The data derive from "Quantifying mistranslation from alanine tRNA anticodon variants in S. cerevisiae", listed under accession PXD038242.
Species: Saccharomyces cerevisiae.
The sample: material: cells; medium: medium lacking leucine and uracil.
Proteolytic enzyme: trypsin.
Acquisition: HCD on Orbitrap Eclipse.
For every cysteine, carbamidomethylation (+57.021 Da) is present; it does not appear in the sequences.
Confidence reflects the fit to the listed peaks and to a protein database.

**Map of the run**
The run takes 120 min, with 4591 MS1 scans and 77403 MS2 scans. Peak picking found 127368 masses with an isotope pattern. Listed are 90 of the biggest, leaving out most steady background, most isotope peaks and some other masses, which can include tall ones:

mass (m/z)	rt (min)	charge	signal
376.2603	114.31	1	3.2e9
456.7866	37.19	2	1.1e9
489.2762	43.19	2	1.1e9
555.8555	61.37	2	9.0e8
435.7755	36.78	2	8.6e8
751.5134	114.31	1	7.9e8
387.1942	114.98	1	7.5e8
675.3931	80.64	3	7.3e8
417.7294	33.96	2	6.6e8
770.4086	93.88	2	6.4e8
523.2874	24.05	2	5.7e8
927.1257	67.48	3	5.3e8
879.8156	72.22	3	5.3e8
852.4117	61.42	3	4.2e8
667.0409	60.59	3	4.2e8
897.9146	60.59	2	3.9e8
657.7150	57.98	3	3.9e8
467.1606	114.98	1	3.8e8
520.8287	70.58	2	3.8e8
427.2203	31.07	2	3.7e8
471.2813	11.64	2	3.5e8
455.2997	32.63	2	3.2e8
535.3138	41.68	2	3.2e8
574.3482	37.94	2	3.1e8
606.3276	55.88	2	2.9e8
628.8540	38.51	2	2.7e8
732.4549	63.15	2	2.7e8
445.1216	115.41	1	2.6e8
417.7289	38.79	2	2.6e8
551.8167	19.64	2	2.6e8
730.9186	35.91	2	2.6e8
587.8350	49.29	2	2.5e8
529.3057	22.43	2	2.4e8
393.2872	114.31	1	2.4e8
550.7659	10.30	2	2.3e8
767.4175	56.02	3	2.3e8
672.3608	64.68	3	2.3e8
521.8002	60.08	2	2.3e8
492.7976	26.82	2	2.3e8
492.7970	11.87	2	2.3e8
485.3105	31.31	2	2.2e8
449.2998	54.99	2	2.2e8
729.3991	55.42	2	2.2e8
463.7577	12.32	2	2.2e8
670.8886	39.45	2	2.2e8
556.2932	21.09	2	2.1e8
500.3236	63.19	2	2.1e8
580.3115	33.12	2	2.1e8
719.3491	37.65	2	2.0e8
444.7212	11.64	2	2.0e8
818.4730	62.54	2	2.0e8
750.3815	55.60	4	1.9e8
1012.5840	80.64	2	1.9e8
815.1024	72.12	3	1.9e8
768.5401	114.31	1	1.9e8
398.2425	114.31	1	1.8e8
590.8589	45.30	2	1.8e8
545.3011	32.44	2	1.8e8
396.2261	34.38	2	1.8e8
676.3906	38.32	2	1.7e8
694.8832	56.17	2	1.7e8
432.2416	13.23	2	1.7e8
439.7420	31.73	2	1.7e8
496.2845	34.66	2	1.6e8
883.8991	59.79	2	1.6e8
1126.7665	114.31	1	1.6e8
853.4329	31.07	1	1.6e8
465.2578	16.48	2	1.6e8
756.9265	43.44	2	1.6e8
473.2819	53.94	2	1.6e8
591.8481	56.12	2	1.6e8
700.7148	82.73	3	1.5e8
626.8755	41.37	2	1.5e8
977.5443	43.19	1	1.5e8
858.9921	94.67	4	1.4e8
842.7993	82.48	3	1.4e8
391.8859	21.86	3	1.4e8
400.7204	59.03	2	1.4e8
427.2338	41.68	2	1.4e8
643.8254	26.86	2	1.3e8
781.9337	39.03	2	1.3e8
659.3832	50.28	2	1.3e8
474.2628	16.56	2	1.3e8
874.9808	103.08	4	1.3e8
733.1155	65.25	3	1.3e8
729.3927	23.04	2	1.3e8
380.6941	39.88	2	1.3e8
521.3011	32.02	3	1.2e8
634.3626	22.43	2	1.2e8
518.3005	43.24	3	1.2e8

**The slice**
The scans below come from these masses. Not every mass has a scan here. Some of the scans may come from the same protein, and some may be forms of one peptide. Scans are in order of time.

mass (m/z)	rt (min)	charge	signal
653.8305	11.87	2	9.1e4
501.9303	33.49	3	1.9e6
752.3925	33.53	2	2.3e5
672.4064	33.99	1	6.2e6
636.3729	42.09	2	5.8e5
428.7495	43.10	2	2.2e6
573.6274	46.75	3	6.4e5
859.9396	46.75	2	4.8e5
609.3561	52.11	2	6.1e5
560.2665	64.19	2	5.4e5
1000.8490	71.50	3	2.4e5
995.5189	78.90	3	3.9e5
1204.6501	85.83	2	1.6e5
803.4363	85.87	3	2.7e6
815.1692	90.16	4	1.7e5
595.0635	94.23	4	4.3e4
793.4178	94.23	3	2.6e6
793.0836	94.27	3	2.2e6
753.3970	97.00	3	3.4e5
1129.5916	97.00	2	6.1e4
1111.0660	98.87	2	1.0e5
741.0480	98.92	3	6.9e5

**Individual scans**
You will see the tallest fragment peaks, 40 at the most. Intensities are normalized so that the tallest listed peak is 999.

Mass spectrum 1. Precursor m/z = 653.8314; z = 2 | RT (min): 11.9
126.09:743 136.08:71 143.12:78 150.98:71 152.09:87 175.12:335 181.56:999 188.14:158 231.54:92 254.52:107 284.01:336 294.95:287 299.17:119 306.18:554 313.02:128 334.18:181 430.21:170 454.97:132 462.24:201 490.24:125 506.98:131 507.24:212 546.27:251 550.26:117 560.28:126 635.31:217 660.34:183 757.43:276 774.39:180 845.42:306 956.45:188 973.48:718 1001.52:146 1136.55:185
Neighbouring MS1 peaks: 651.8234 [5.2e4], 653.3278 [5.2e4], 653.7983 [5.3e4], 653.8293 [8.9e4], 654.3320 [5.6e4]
Top candidate: K(ac)YQANK(ac)NSNR
Confidence in the match: 90%
Protein: Small ribosomal subunit protein bS18m (RSM18, P40033)
Ion assignments:
- y1, 175.12
- y4, 490.24
- y5, 660.34
- y6, 774.39
- y7, 845.42
- y8, 973.48
- y9, 1136.55
- b2, 334.18
- b3, 462.24
- y8-NH3, 956.45
- a1, 143.12
- a2, 306.18
- immonium K(ac)-NH3, 126.09
- immonium Y, 136.08

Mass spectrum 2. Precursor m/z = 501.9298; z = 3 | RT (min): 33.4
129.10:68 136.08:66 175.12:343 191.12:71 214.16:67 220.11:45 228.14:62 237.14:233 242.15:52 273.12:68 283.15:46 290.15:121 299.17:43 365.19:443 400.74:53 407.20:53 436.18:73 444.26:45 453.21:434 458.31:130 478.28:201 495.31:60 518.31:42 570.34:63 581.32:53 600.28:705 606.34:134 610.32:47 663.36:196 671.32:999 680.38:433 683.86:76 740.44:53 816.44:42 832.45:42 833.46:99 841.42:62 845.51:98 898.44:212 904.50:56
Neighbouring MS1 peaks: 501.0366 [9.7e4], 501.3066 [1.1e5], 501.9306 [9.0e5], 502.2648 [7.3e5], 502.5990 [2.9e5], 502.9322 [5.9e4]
Top candidate: VHQLQGK(ac)AFYDR
Confidence in the match: 99%
Protein: Protein RFS1 (RFS1, P38234)
Ion assignments:
- y1, 175.12
- y2, 290.15
- y3, 453.21
- y4, 600.28
- y5, 671.32
- y6, 841.42
- y7, 898.44
- b2, 237.14
- b3, 365.19
- b4, 478.28
- b5, 606.34
- b6, 663.36
- b7, 833.46
- b8, 904.50
- y2-NH3, 273.12
- y3-NH3, 436.18
- b7-NH3, 816.44
- int(QL-CO), 214.16
- int(GK(ac)), 228.14
- int(QL), 242.15
- int(LQG), 299.17
- immonium Y, 136.08

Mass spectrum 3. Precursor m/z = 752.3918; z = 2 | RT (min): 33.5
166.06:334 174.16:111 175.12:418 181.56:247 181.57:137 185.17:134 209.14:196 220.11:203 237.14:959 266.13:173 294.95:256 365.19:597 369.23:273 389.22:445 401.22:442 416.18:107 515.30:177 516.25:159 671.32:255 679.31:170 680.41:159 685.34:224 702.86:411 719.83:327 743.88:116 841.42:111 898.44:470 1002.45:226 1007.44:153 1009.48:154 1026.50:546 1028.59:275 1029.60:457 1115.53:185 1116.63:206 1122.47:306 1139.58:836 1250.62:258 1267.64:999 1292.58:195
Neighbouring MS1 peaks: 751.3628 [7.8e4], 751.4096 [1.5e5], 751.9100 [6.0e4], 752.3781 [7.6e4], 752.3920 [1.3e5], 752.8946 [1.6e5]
The same neutral mass as scan 2, in a different charge state and at about the same time. The peaks in common include scan 2's b2, b3, y1, y5, y6 and y7.
Top candidate: VHQLQGK(ac)AFYDR
Confidence in the match: 99%
Protein: Protein RFS1 (RFS1, P38234)
Ion assignments:
- y1, 175.12
- y5, 671.32
- y6, 841.42
- y7, 898.44
- y8, 1026.50
- y9, 1139.58
- y10, 1267.64
- y11++, 702.86
- b2, 237.14
- b3, 365.19
- y8-NH3, 1009.48
- y10-NH3, 1250.62
- a2, 209.14
- p-NH3++, 743.88
- int(HQ), 266.13
- int(K(ac)AF), 389.22

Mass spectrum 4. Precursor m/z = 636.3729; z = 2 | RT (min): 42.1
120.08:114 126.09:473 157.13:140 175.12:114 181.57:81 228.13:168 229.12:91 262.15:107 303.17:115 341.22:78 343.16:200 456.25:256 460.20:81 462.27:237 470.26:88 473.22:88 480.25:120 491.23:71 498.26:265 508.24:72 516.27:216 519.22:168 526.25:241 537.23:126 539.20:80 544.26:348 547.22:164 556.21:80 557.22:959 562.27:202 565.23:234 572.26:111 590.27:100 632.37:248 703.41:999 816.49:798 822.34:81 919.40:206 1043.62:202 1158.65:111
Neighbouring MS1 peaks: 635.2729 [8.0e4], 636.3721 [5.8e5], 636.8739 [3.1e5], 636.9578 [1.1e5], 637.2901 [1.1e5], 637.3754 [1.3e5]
Top candidate: LDGK(ac)IAK(ac)SISR
Confidence in the match: 90%
Protein: Shuttling pre-60S factor ECM1 (ECM1, P39715)
Ion assignments:
- y1, 175.12
- y2, 262.15
- y4, 462.27
- y5, 632.37
- y6, 703.41
- y7, 816.49
- y9, 1043.62
- y10, 1158.65
- b2, 229.12
- b4, 456.25
- int(GK(ac)I), 341.22
- int(DGK(ac)), 343.16
- immonium K(ac)-NH3, 126.09

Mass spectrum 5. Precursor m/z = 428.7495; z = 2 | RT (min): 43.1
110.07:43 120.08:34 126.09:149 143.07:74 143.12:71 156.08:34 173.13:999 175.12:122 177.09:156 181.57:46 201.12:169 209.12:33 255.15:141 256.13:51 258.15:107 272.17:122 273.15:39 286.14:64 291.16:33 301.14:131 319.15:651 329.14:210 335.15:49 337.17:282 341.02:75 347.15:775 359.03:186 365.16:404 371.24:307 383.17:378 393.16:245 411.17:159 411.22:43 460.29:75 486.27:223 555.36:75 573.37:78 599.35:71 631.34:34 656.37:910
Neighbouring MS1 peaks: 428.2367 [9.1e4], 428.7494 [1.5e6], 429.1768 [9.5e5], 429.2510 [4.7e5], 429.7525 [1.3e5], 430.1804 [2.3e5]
Top candidate: SLGLDVPR
Confidence in the match: 99%
Protein: 2-isopropylmalate synthase 2, mitochondrial (LEU9, Q12166)
Ion assignments:
- y1, 175.12
- y2, 272.17
- y3, 371.24
- y4, 486.27
- y5, 599.35
- y6, 656.37
- b2, 201.12
- b3, 258.15
- y2-NH3, 255.15
- a2, 173.13
- int(GLD), 286.14

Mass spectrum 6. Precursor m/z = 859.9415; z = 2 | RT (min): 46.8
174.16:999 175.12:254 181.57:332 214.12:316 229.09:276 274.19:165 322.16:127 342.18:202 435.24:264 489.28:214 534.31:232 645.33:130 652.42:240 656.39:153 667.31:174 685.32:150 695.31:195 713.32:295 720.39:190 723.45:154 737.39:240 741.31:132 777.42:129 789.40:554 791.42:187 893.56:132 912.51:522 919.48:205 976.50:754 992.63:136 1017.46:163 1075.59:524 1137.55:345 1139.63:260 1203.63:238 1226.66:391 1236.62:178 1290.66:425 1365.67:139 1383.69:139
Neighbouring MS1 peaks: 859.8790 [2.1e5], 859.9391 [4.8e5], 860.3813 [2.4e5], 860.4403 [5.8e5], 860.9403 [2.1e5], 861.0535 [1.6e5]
Top candidate: VNSQSGK(ac)GGAAWVIM(ox)R
Confidence in the match: 99%
Protein: 2-isopropylmalate synthase 2, mitochondrial (LEU9, Q12166)
Ion assignments:
- y1, 175.12
- y2, 322.16
- y3, 435.24
- y4, 534.31
- y5, 720.39
- y6, 791.42
- y8, 919.48
- y9, 976.50
- y11, 1203.63
- y12, 1290.66
- b2, 214.12
- y5-CH4SO, 656.39
- y9-CH4SO, 912.51
- y11-CH4SO, 1139.63
- y12-CH4SO, 1226.66
- int(GK(ac)GG), 342.18

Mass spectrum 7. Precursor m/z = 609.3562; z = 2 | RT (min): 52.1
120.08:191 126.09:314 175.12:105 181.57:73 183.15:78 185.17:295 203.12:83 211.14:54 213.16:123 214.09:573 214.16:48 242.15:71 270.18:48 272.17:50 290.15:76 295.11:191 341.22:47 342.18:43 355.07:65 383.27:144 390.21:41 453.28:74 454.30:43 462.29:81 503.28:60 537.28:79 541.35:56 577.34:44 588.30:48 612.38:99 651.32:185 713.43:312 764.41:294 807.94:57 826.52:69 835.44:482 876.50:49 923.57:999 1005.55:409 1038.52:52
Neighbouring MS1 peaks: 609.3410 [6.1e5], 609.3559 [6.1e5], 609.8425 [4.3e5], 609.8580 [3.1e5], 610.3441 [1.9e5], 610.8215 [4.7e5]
Top candidate: LVK(ac)ALNFTNR
Confidence in the match: 99%
Protein: Shuttling pre-60S factor ECM1 (ECM1, P39715)
Ion assignments:
- y1, 175.12
- y3, 390.21
- y4, 537.28
- y5, 651.32
- y6, 764.41
- y7, 835.44
- y8, 1005.55
- y8++, 503.28
- b2, 213.16
- b3, 383.27
- b4, 454.30
- b6++, 341.22
- a2, 185.17
- int(K(ac)A-CO), 214.16
- int(K(ac)A), 242.15
- int(VK(ac)), 270.18
- immonium F, 120.08
- immonium K(ac)-NH3, 126.09

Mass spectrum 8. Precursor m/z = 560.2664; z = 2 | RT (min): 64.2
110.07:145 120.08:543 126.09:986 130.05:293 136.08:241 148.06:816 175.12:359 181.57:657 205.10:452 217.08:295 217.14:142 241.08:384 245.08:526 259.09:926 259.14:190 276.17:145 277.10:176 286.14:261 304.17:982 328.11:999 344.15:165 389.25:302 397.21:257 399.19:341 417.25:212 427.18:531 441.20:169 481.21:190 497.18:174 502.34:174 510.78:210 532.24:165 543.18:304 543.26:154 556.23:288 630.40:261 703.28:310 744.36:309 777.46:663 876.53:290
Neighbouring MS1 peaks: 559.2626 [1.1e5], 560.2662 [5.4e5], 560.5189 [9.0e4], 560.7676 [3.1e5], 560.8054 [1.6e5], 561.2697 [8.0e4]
Top candidate: FGVLPDDVEE
Confidence in the match: 99%
Protein: Shuttling pre-60S factor ECM1 (ECM1, P39715)
Ion assignments:
- y1, 148.06
- y2, 277.10
- y6, 703.28
- b2, 205.10
- b3, 304.17
- b4, 417.25
- b7, 744.36
- y1-H2O, 130.05
- y2-H2O, 259.09
- a3, 276.17
- int(PDD), 328.11
- int(PDDV), 427.18
- int(LPDD), 441.20
- int(PDDVE), 556.23
- immonium F, 120.08
Probably co-isolated: DEVFQLITR/2 at m/z 560.81, with y1 175.12, b2 245.08, b3 344.15, y3 389.25, y4 502.34, y5 630.40, y6 777.46, y7 876.53

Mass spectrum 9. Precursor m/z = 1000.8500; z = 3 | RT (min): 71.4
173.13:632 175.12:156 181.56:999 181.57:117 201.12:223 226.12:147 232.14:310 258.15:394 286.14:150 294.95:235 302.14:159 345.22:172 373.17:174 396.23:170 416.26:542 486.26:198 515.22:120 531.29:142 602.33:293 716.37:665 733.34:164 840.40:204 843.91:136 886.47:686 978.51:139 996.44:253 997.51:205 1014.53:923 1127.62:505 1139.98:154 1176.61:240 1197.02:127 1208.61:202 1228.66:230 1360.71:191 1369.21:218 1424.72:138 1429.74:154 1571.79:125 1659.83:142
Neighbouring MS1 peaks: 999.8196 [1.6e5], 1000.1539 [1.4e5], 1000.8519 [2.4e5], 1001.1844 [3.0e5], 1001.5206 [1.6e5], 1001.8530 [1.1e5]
Relative to scan 5, the neutral mass is about 2144.04 Da heavier. Recurring here: scan 5's b2, b3 and y1.
Top candidate: SLGLDVPRPM(ox)QVDFSNTLQK(ac)NADALGR
Confidence in the match: 99%
Protein: 2-isopropylmalate synthase 2, mitochondrial (LEU9, Q12166)
Ion assignments:
- y1, 175.12
- y2, 232.14
- y3, 345.22
- y4, 416.26
- y5, 531.29
- y6, 602.33
- y7, 716.37
- y8, 886.47
- y9, 1014.53
- y10, 1127.62
- y11, 1228.66
- y13, 1429.74
- y21++, 1208.61
- b2, 201.12
- b3, 258.15
- b5, 486.26
- b13, 1424.72
- b14, 1571.79
- y9-NH3, 997.51
- y21-CH4SO++, 1176.61
- a2, 173.13
- int(GLD), 286.14

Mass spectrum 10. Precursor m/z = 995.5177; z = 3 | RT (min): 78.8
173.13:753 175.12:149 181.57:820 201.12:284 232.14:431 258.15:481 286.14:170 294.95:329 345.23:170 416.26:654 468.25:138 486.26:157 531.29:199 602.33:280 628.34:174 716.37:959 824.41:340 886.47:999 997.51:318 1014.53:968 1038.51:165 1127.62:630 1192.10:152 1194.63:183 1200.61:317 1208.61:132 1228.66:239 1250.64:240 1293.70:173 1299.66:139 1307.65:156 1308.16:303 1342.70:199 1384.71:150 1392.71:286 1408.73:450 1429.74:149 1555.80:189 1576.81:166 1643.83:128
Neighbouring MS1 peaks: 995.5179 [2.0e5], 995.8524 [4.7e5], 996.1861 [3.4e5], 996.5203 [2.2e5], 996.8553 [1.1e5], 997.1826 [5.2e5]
Compared with scan 9, this peptide measures about 16.00 Da lighter. The peaks in common include that scan's y5, y6, y7, y8, y9, y10, y11 and y13. Moved by the same mass, divided by the ion's charge: scan 9's b13 to 1408.73, b14 to 1555.80, y21++ to 1200.61.
Top candidate: SLGLDVPRPMQVDFSNTLQK(ac)NADALGR
Confidence in the match: 99%
Protein: 2-isopropylmalate synthase 2, mitochondrial (LEU9, Q12166)
Ion assignments:
- y1, 175.12
- y2, 232.14
- y3, 345.23
- y4, 416.26
- y5, 531.29
- y6, 602.33
- y7, 716.37
- y8, 886.47
- y9, 1014.53
- y10, 1127.62
- y11, 1228.66
- y12, 1342.70
- y13, 1429.74
- y14, 1576.81
- y21++, 1200.61
- y23++, 1307.65
- y25++, 1392.71
- b2, 201.12
- b3, 258.15
- b5, 486.26
- b11, 1194.63
- b12, 1293.70
- b13, 1408.73
- b14, 1555.80
- y9-NH3, 997.51
- b5-H2O, 468.25
- a2, 173.13
- int(GLD), 286.14
- y23++ 13C, 1308.16

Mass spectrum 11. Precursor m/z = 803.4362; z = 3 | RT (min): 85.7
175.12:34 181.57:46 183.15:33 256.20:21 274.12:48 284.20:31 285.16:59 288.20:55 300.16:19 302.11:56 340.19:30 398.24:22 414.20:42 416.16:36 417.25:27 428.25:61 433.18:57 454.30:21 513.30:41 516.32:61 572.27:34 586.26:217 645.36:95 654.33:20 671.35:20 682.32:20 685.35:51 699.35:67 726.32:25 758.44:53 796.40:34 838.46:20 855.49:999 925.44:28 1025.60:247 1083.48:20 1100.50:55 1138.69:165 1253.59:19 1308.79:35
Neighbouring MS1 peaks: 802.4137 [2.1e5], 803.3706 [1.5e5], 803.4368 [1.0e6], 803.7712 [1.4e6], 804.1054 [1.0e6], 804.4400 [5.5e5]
Top candidate: DWNK(ac)ISANEK(ac)LK(ac)PIEVELR
Confidence in the match: 90%
Protein: Endoplasmic reticulum vesicle protein 25 (ERV25, P54837)
Ion assignments:
- y1, 175.12
- y2, 288.20
- y3, 417.25
- y4, 516.32
- y5, 645.36
- y6, 758.44
- y7, 855.49
- y7++, 428.25
- y8, 1025.60
- y8++, 513.30
- y9, 1138.69
- y10, 1308.79
- b2, 302.11
- b3, 416.16
- b4, 586.26
- b5, 699.35
- b9, 1100.50
- b5-NH3, 682.32
- b9-NH3, 1083.48
- b10-NH3, 1253.59
- a2, 274.12
- a5, 671.35
- int(K(ac)I-CO), 256.20
- int(K(ac)I), 284.20
- int(NK(ac)), 285.16
- int(EK(ac)), 300.16
- int(PIE), 340.19
- int(NK(ac)I), 398.24
- int(NEK(ac)), 414.20
- int(K(ac)LK(ac)), 454.30

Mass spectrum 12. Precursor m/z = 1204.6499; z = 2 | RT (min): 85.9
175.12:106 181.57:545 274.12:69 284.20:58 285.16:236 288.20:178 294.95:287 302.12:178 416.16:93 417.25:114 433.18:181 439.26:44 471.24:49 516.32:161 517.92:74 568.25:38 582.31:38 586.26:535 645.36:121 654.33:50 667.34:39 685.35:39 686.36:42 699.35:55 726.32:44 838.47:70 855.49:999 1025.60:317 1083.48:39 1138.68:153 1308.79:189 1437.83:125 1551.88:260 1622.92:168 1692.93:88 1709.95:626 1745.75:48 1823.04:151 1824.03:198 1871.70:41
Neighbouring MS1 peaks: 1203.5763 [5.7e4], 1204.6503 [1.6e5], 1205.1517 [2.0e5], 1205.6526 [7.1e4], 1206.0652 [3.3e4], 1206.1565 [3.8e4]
Same neutral mass as scan 11, at another charge and at about the same time. Shared peaks include scan 11's y2, y3, y4, y5, y7, y8, y9 and y10.
Top candidate: DWNK(ac)ISANEK(ac)LK(ac)PIEVELR
Confidence in the match: 90%
Protein: Endoplasmic reticulum vesicle protein 25 (ERV25, P54837)
Ion assignments:
- y1, 175.12
- y2, 288.20
- y3, 417.25
- y4, 516.32
- y5, 645.36
- y7, 855.49
- y8, 1025.60
- y9, 1138.68
- y10, 1308.79
- y11, 1437.83
- y12, 1551.88
- y13, 1622.92
- y14, 1709.95
- y15, 1823.04
- b2, 302.12
- b3, 416.16
- b4, 586.26
- b5, 699.35
- y7-NH3, 838.47
- y14-NH3, 1692.93
- b4-H2O, 568.25
- b9-NH3, 1083.48
- a2, 274.12
- int(K(ac)I), 284.20
- int(NK(ac)), 285.16
- int(PIEV), 439.26
- int(WNK(ac)), 471.24
- y15 13C, 1824.03

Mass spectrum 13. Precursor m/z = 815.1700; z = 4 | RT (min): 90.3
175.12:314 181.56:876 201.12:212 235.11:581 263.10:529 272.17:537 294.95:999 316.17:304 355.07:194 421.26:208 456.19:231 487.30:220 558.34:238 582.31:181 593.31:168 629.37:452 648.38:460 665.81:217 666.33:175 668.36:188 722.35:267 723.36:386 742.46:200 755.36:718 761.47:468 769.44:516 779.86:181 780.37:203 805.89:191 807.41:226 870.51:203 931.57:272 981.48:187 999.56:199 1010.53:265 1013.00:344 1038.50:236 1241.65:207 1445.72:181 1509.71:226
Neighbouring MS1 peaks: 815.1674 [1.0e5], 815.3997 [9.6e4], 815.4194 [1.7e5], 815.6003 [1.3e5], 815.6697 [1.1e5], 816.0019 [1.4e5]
Top candidate: DFVTEGQLVVADIHSDGSVGDGQK(ac)LNLFVR
Confidence in the match: 60%
Protein: Endoplasmic reticulum vesicle protein 25 (ERV25, P54837), if the peptide is right
Ion assignments:
- y1, 175.12
- y3, 421.26
- y5, 648.38
- y6, 761.47
- y7, 931.57
- b2, 263.10
- a2, 235.11

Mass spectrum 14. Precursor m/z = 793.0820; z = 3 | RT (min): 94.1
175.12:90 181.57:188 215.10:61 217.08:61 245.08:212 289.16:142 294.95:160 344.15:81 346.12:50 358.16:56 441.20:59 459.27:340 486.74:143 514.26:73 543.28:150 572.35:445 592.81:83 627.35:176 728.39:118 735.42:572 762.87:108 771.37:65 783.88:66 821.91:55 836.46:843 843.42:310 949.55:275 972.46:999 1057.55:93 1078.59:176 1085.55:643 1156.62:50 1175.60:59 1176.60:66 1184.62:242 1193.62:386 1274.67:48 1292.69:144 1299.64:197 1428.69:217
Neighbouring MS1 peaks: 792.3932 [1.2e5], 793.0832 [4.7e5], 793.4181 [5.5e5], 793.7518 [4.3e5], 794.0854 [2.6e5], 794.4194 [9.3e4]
Top candidate: RVEEITDEIVDELTYLK(ac)NR
Confidence in the match: 99%
Protein: Endoplasmic reticulum vesicle protein 25 (ERV25, P54837)
Ion assignments:
- y1, 175.12
- y2, 289.16
- y3, 459.27
- y4, 572.35
- y5, 735.42
- y6, 836.46
- y7, 949.55
- y8, 1078.59
- y9, 1193.62
- y10, 1292.69
- b4, 514.26
- b5, 627.35
- b6, 728.39
- b7, 843.42
- b8, 972.46
- b8++, 486.74
- b9, 1085.55
- b9++, 543.28
- b10, 1184.62
- b10++, 592.81
- b11, 1299.64
- b12, 1428.69
- b14++, 821.91
- y9-H2O, 1175.60
- y10-H2O, 1274.67
- b13-NH3++, 762.87
- a9, 1057.55
- a10, 1156.62
- int(VD), 215.10
- int(TD), 217.08
- int(DE), 245.08
- int(VDE), 344.15
- int(TDE), 346.12
- int(VEE), 358.16
- y9-H2O 13C, 1176.60

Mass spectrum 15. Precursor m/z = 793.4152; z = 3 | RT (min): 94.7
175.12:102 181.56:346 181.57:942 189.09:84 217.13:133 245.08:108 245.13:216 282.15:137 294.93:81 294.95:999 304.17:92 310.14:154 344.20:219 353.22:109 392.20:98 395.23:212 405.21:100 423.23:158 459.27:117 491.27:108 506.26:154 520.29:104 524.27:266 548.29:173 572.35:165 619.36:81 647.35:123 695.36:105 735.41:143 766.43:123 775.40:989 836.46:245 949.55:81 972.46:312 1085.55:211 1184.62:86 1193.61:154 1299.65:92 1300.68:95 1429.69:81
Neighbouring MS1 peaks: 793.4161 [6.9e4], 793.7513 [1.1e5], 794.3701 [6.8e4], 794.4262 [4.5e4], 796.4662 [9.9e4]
Top candidate: RVEEITDEIVDELTYLK(ac)NR as its M+1 isotope
Confidence in the match: 99%
Protein: Endoplasmic reticulum vesicle protein 25 (ERV25, P54837)
Ion assignments:
- y1, 175.12
- y3, 459.27
- y4, 572.35
- y5, 735.41
- y6, 836.46
- y7, 949.55
- y9, 1193.61
- b8, 972.46
- b9, 1085.55
- b10, 1184.62
- b11, 1299.65

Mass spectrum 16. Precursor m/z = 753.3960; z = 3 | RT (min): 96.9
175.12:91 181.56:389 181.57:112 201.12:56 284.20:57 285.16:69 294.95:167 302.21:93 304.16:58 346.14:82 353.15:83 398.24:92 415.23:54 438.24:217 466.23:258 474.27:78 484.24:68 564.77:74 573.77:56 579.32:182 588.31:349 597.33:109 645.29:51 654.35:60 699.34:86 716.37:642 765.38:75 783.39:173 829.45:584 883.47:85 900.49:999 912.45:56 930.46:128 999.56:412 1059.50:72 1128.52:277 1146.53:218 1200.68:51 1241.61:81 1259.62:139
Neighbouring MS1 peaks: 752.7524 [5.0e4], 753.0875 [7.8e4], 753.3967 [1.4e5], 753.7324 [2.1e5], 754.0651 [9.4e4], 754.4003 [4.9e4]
Top candidate: EPSGIIGEFESLVAIQNK(ac)ER
Confidence in the match: 99%
Protein: Probable dipeptidyl peptidase 3 (YOL057W, Q08225)
Ion assignments:
- y1, 175.12
- y2, 304.16
- y3, 474.27
- y4, 588.31
- y5, 716.37
- y6, 829.45
- y6++, 415.23
- y7, 900.49
- y8, 999.56
- b5, 484.24
- b6, 597.33
- b7, 654.35
- b8, 783.39
- b9, 930.46
- b10, 1059.50
- b11, 1146.53
- b12, 1259.62
- y5-NH3, 699.34
- y7-NH3, 883.47
- b4-H2O, 353.15
- b5-H2O, 466.23
- b6-H2O, 579.32
- b8-H2O, 765.38
- b9-H2O, 912.45
- b11-H2O, 1128.52
- b12-H2O, 1241.61
- int(SL), 201.12
- int(GII), 284.20
- int(NK(ac)), 285.16

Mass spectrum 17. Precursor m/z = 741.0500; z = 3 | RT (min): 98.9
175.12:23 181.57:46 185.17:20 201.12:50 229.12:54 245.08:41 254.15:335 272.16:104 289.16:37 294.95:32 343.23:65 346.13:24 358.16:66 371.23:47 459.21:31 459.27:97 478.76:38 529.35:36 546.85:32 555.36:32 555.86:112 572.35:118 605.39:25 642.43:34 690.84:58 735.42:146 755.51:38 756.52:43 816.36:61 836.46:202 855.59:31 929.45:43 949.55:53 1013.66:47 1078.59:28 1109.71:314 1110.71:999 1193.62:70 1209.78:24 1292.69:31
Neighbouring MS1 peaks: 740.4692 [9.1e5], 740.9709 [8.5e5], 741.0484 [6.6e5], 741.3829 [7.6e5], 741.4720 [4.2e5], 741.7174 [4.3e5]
Compared with scan 14, this peptide measures about 156.10 Da lighter. Shared peaks include that scan's y3, y4, y5, y6, y7, y8, y9 and y10. Moved by the same mass: that scan's b4 to 358.16 (b3 here), b8 to 816.36 (b7 here), b9 to 929.45 (b8 here).
Top candidate: VEEITDEIVDELTYLK(ac)NR
Confidence in the match: 99%
Protein: Endoplasmic reticulum vesicle protein 25 (ERV25, P54837)
Ion assignments:
- y1, 175.12
- y2, 289.16
- y3, 459.27
- y4, 572.35
- y5, 735.42
- y6, 836.46
- y7, 949.55
- y8, 1078.59
- y9, 1193.62
- y10, 1292.69
- b2, 229.12
- b3, 358.16
- b7, 816.36
- b8, 929.45
- a2, 201.12
- int(TDE), 346.13
- int(EITD), 459.21

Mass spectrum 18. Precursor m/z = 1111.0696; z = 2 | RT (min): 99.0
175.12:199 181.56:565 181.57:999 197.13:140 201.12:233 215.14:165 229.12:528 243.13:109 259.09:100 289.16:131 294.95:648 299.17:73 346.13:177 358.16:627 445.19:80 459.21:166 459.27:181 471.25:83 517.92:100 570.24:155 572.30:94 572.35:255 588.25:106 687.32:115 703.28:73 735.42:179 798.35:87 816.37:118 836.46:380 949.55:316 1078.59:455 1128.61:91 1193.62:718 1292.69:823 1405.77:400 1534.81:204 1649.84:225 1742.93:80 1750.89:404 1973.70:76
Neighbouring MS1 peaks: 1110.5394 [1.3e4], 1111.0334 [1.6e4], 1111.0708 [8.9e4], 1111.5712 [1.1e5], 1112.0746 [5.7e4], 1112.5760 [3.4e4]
Same neutral mass as scan 17, in a different charge state and at about the same time. Recurring here: that scan's y3, y4, y5, y6, y7, y8, y9 and y10.
Top candidate: VEEITDEIVDELTYLK(ac)NR
Confidence in the match: 99%
Protein: Endoplasmic reticulum vesicle protein 25 (ERV25, P54837)
Ion assignments:
- y1, 175.12
- y2, 289.16
- y3, 459.27
- y4, 572.35
- y5, 735.42
- y6, 836.46
- y7, 949.55
- y8, 1078.59
- y9, 1193.62
- y10, 1292.69
- y11, 1405.77
- y12, 1534.81
- y13, 1649.84
- y14, 1750.89
- b2, 229.12
- b3, 358.16
- b4, 471.25
- b6, 687.32
- b7, 816.37
- b7-H2O, 798.35
- a2, 201.12
- int(IT-H2O), 197.13
- int(IT), 215.14
- int(EI), 243.13
- int(EE), 259.09
- int(TDE), 346.13
- int(EITD), 459.21

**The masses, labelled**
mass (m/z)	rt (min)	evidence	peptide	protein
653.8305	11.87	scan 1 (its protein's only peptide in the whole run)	K(ac)YQANK(ac)NSNR	RSM18 (rests on one peptide)
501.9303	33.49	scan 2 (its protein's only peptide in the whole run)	VHQLQGK(ac)AFYDR	RFS1 (rests on one peptide)
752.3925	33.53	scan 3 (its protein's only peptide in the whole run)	VHQLQGK(ac)AFYDR	RFS1 (rests on one peptide)
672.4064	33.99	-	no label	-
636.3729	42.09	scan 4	LDGK(ac)IAK(ac)SISR	ECM1
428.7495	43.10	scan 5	SLGLDVPR	LEU9
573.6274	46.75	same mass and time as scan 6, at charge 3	VNSQSGK(ac)GGAAWVIM(ox)R	LEU9
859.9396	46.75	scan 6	VNSQSGK(ac)GGAAWVIM(ox)R	LEU9
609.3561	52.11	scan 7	LVK(ac)ALNFTNR	ECM1
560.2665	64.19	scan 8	FGVLPDDVEE	ECM1
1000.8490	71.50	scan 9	SLGLDVPRPM(ox)QVDFSNTLQK(ac)NADALGR	LEU9
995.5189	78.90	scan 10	SLGLDVPRPMQVDFSNTLQK(ac)NADALGR	LEU9
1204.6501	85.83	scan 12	DWNK(ac)ISANEK(ac)LK(ac)PIEVELR	ERV25
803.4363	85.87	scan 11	DWNK(ac)ISANEK(ac)LK(ac)PIEVELR	ERV25
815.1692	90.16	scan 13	DFVTEGQLVVADIHSDGSVGDGQK(ac)LNLFVR (uncertain)	ERV25, if the peptide is right
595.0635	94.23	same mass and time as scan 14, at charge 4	RVEEITDEIVDELTYLK(ac)NR	ERV25
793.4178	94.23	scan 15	RVEEITDEIVDELTYLK(ac)NR as its M+1 isotope	ERV25
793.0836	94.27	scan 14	RVEEITDEIVDELTYLK(ac)NR	ERV25
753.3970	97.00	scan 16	EPSGIIGEFESLVAIQNK(ac)ER	YOL057W
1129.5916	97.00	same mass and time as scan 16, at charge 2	EPSGIIGEFESLVAIQNK(ac)ER	YOL057W
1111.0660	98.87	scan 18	VEEITDEIVDELTYLK(ac)NR	ERV25
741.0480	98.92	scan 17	VEEITDEIVDELTYLK(ac)NR	ERV25

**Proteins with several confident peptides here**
- Scans 4, 7 and 8: 3 peptides of Shuttling pre-60S factor ECM1 (ECM1, P39715). These scans cover residues 113-133 and 203-212 of its 212 residues.
- Scans 5, 6, 9 and 10: 3 peptides of 2-isopropylmalate synthase 2, mitochondrial (LEU9, Q12166). These scans cover residues 412-454 of its 604 residues.
- Scans 11, 12, 14, 15, 17 and 18: 3 peptides of Endoplasmic reticulum vesicle protein 25 (ERV25, P54837). These scans cover residues 127-164 of its 211 residues. Scan 13 may belong here too.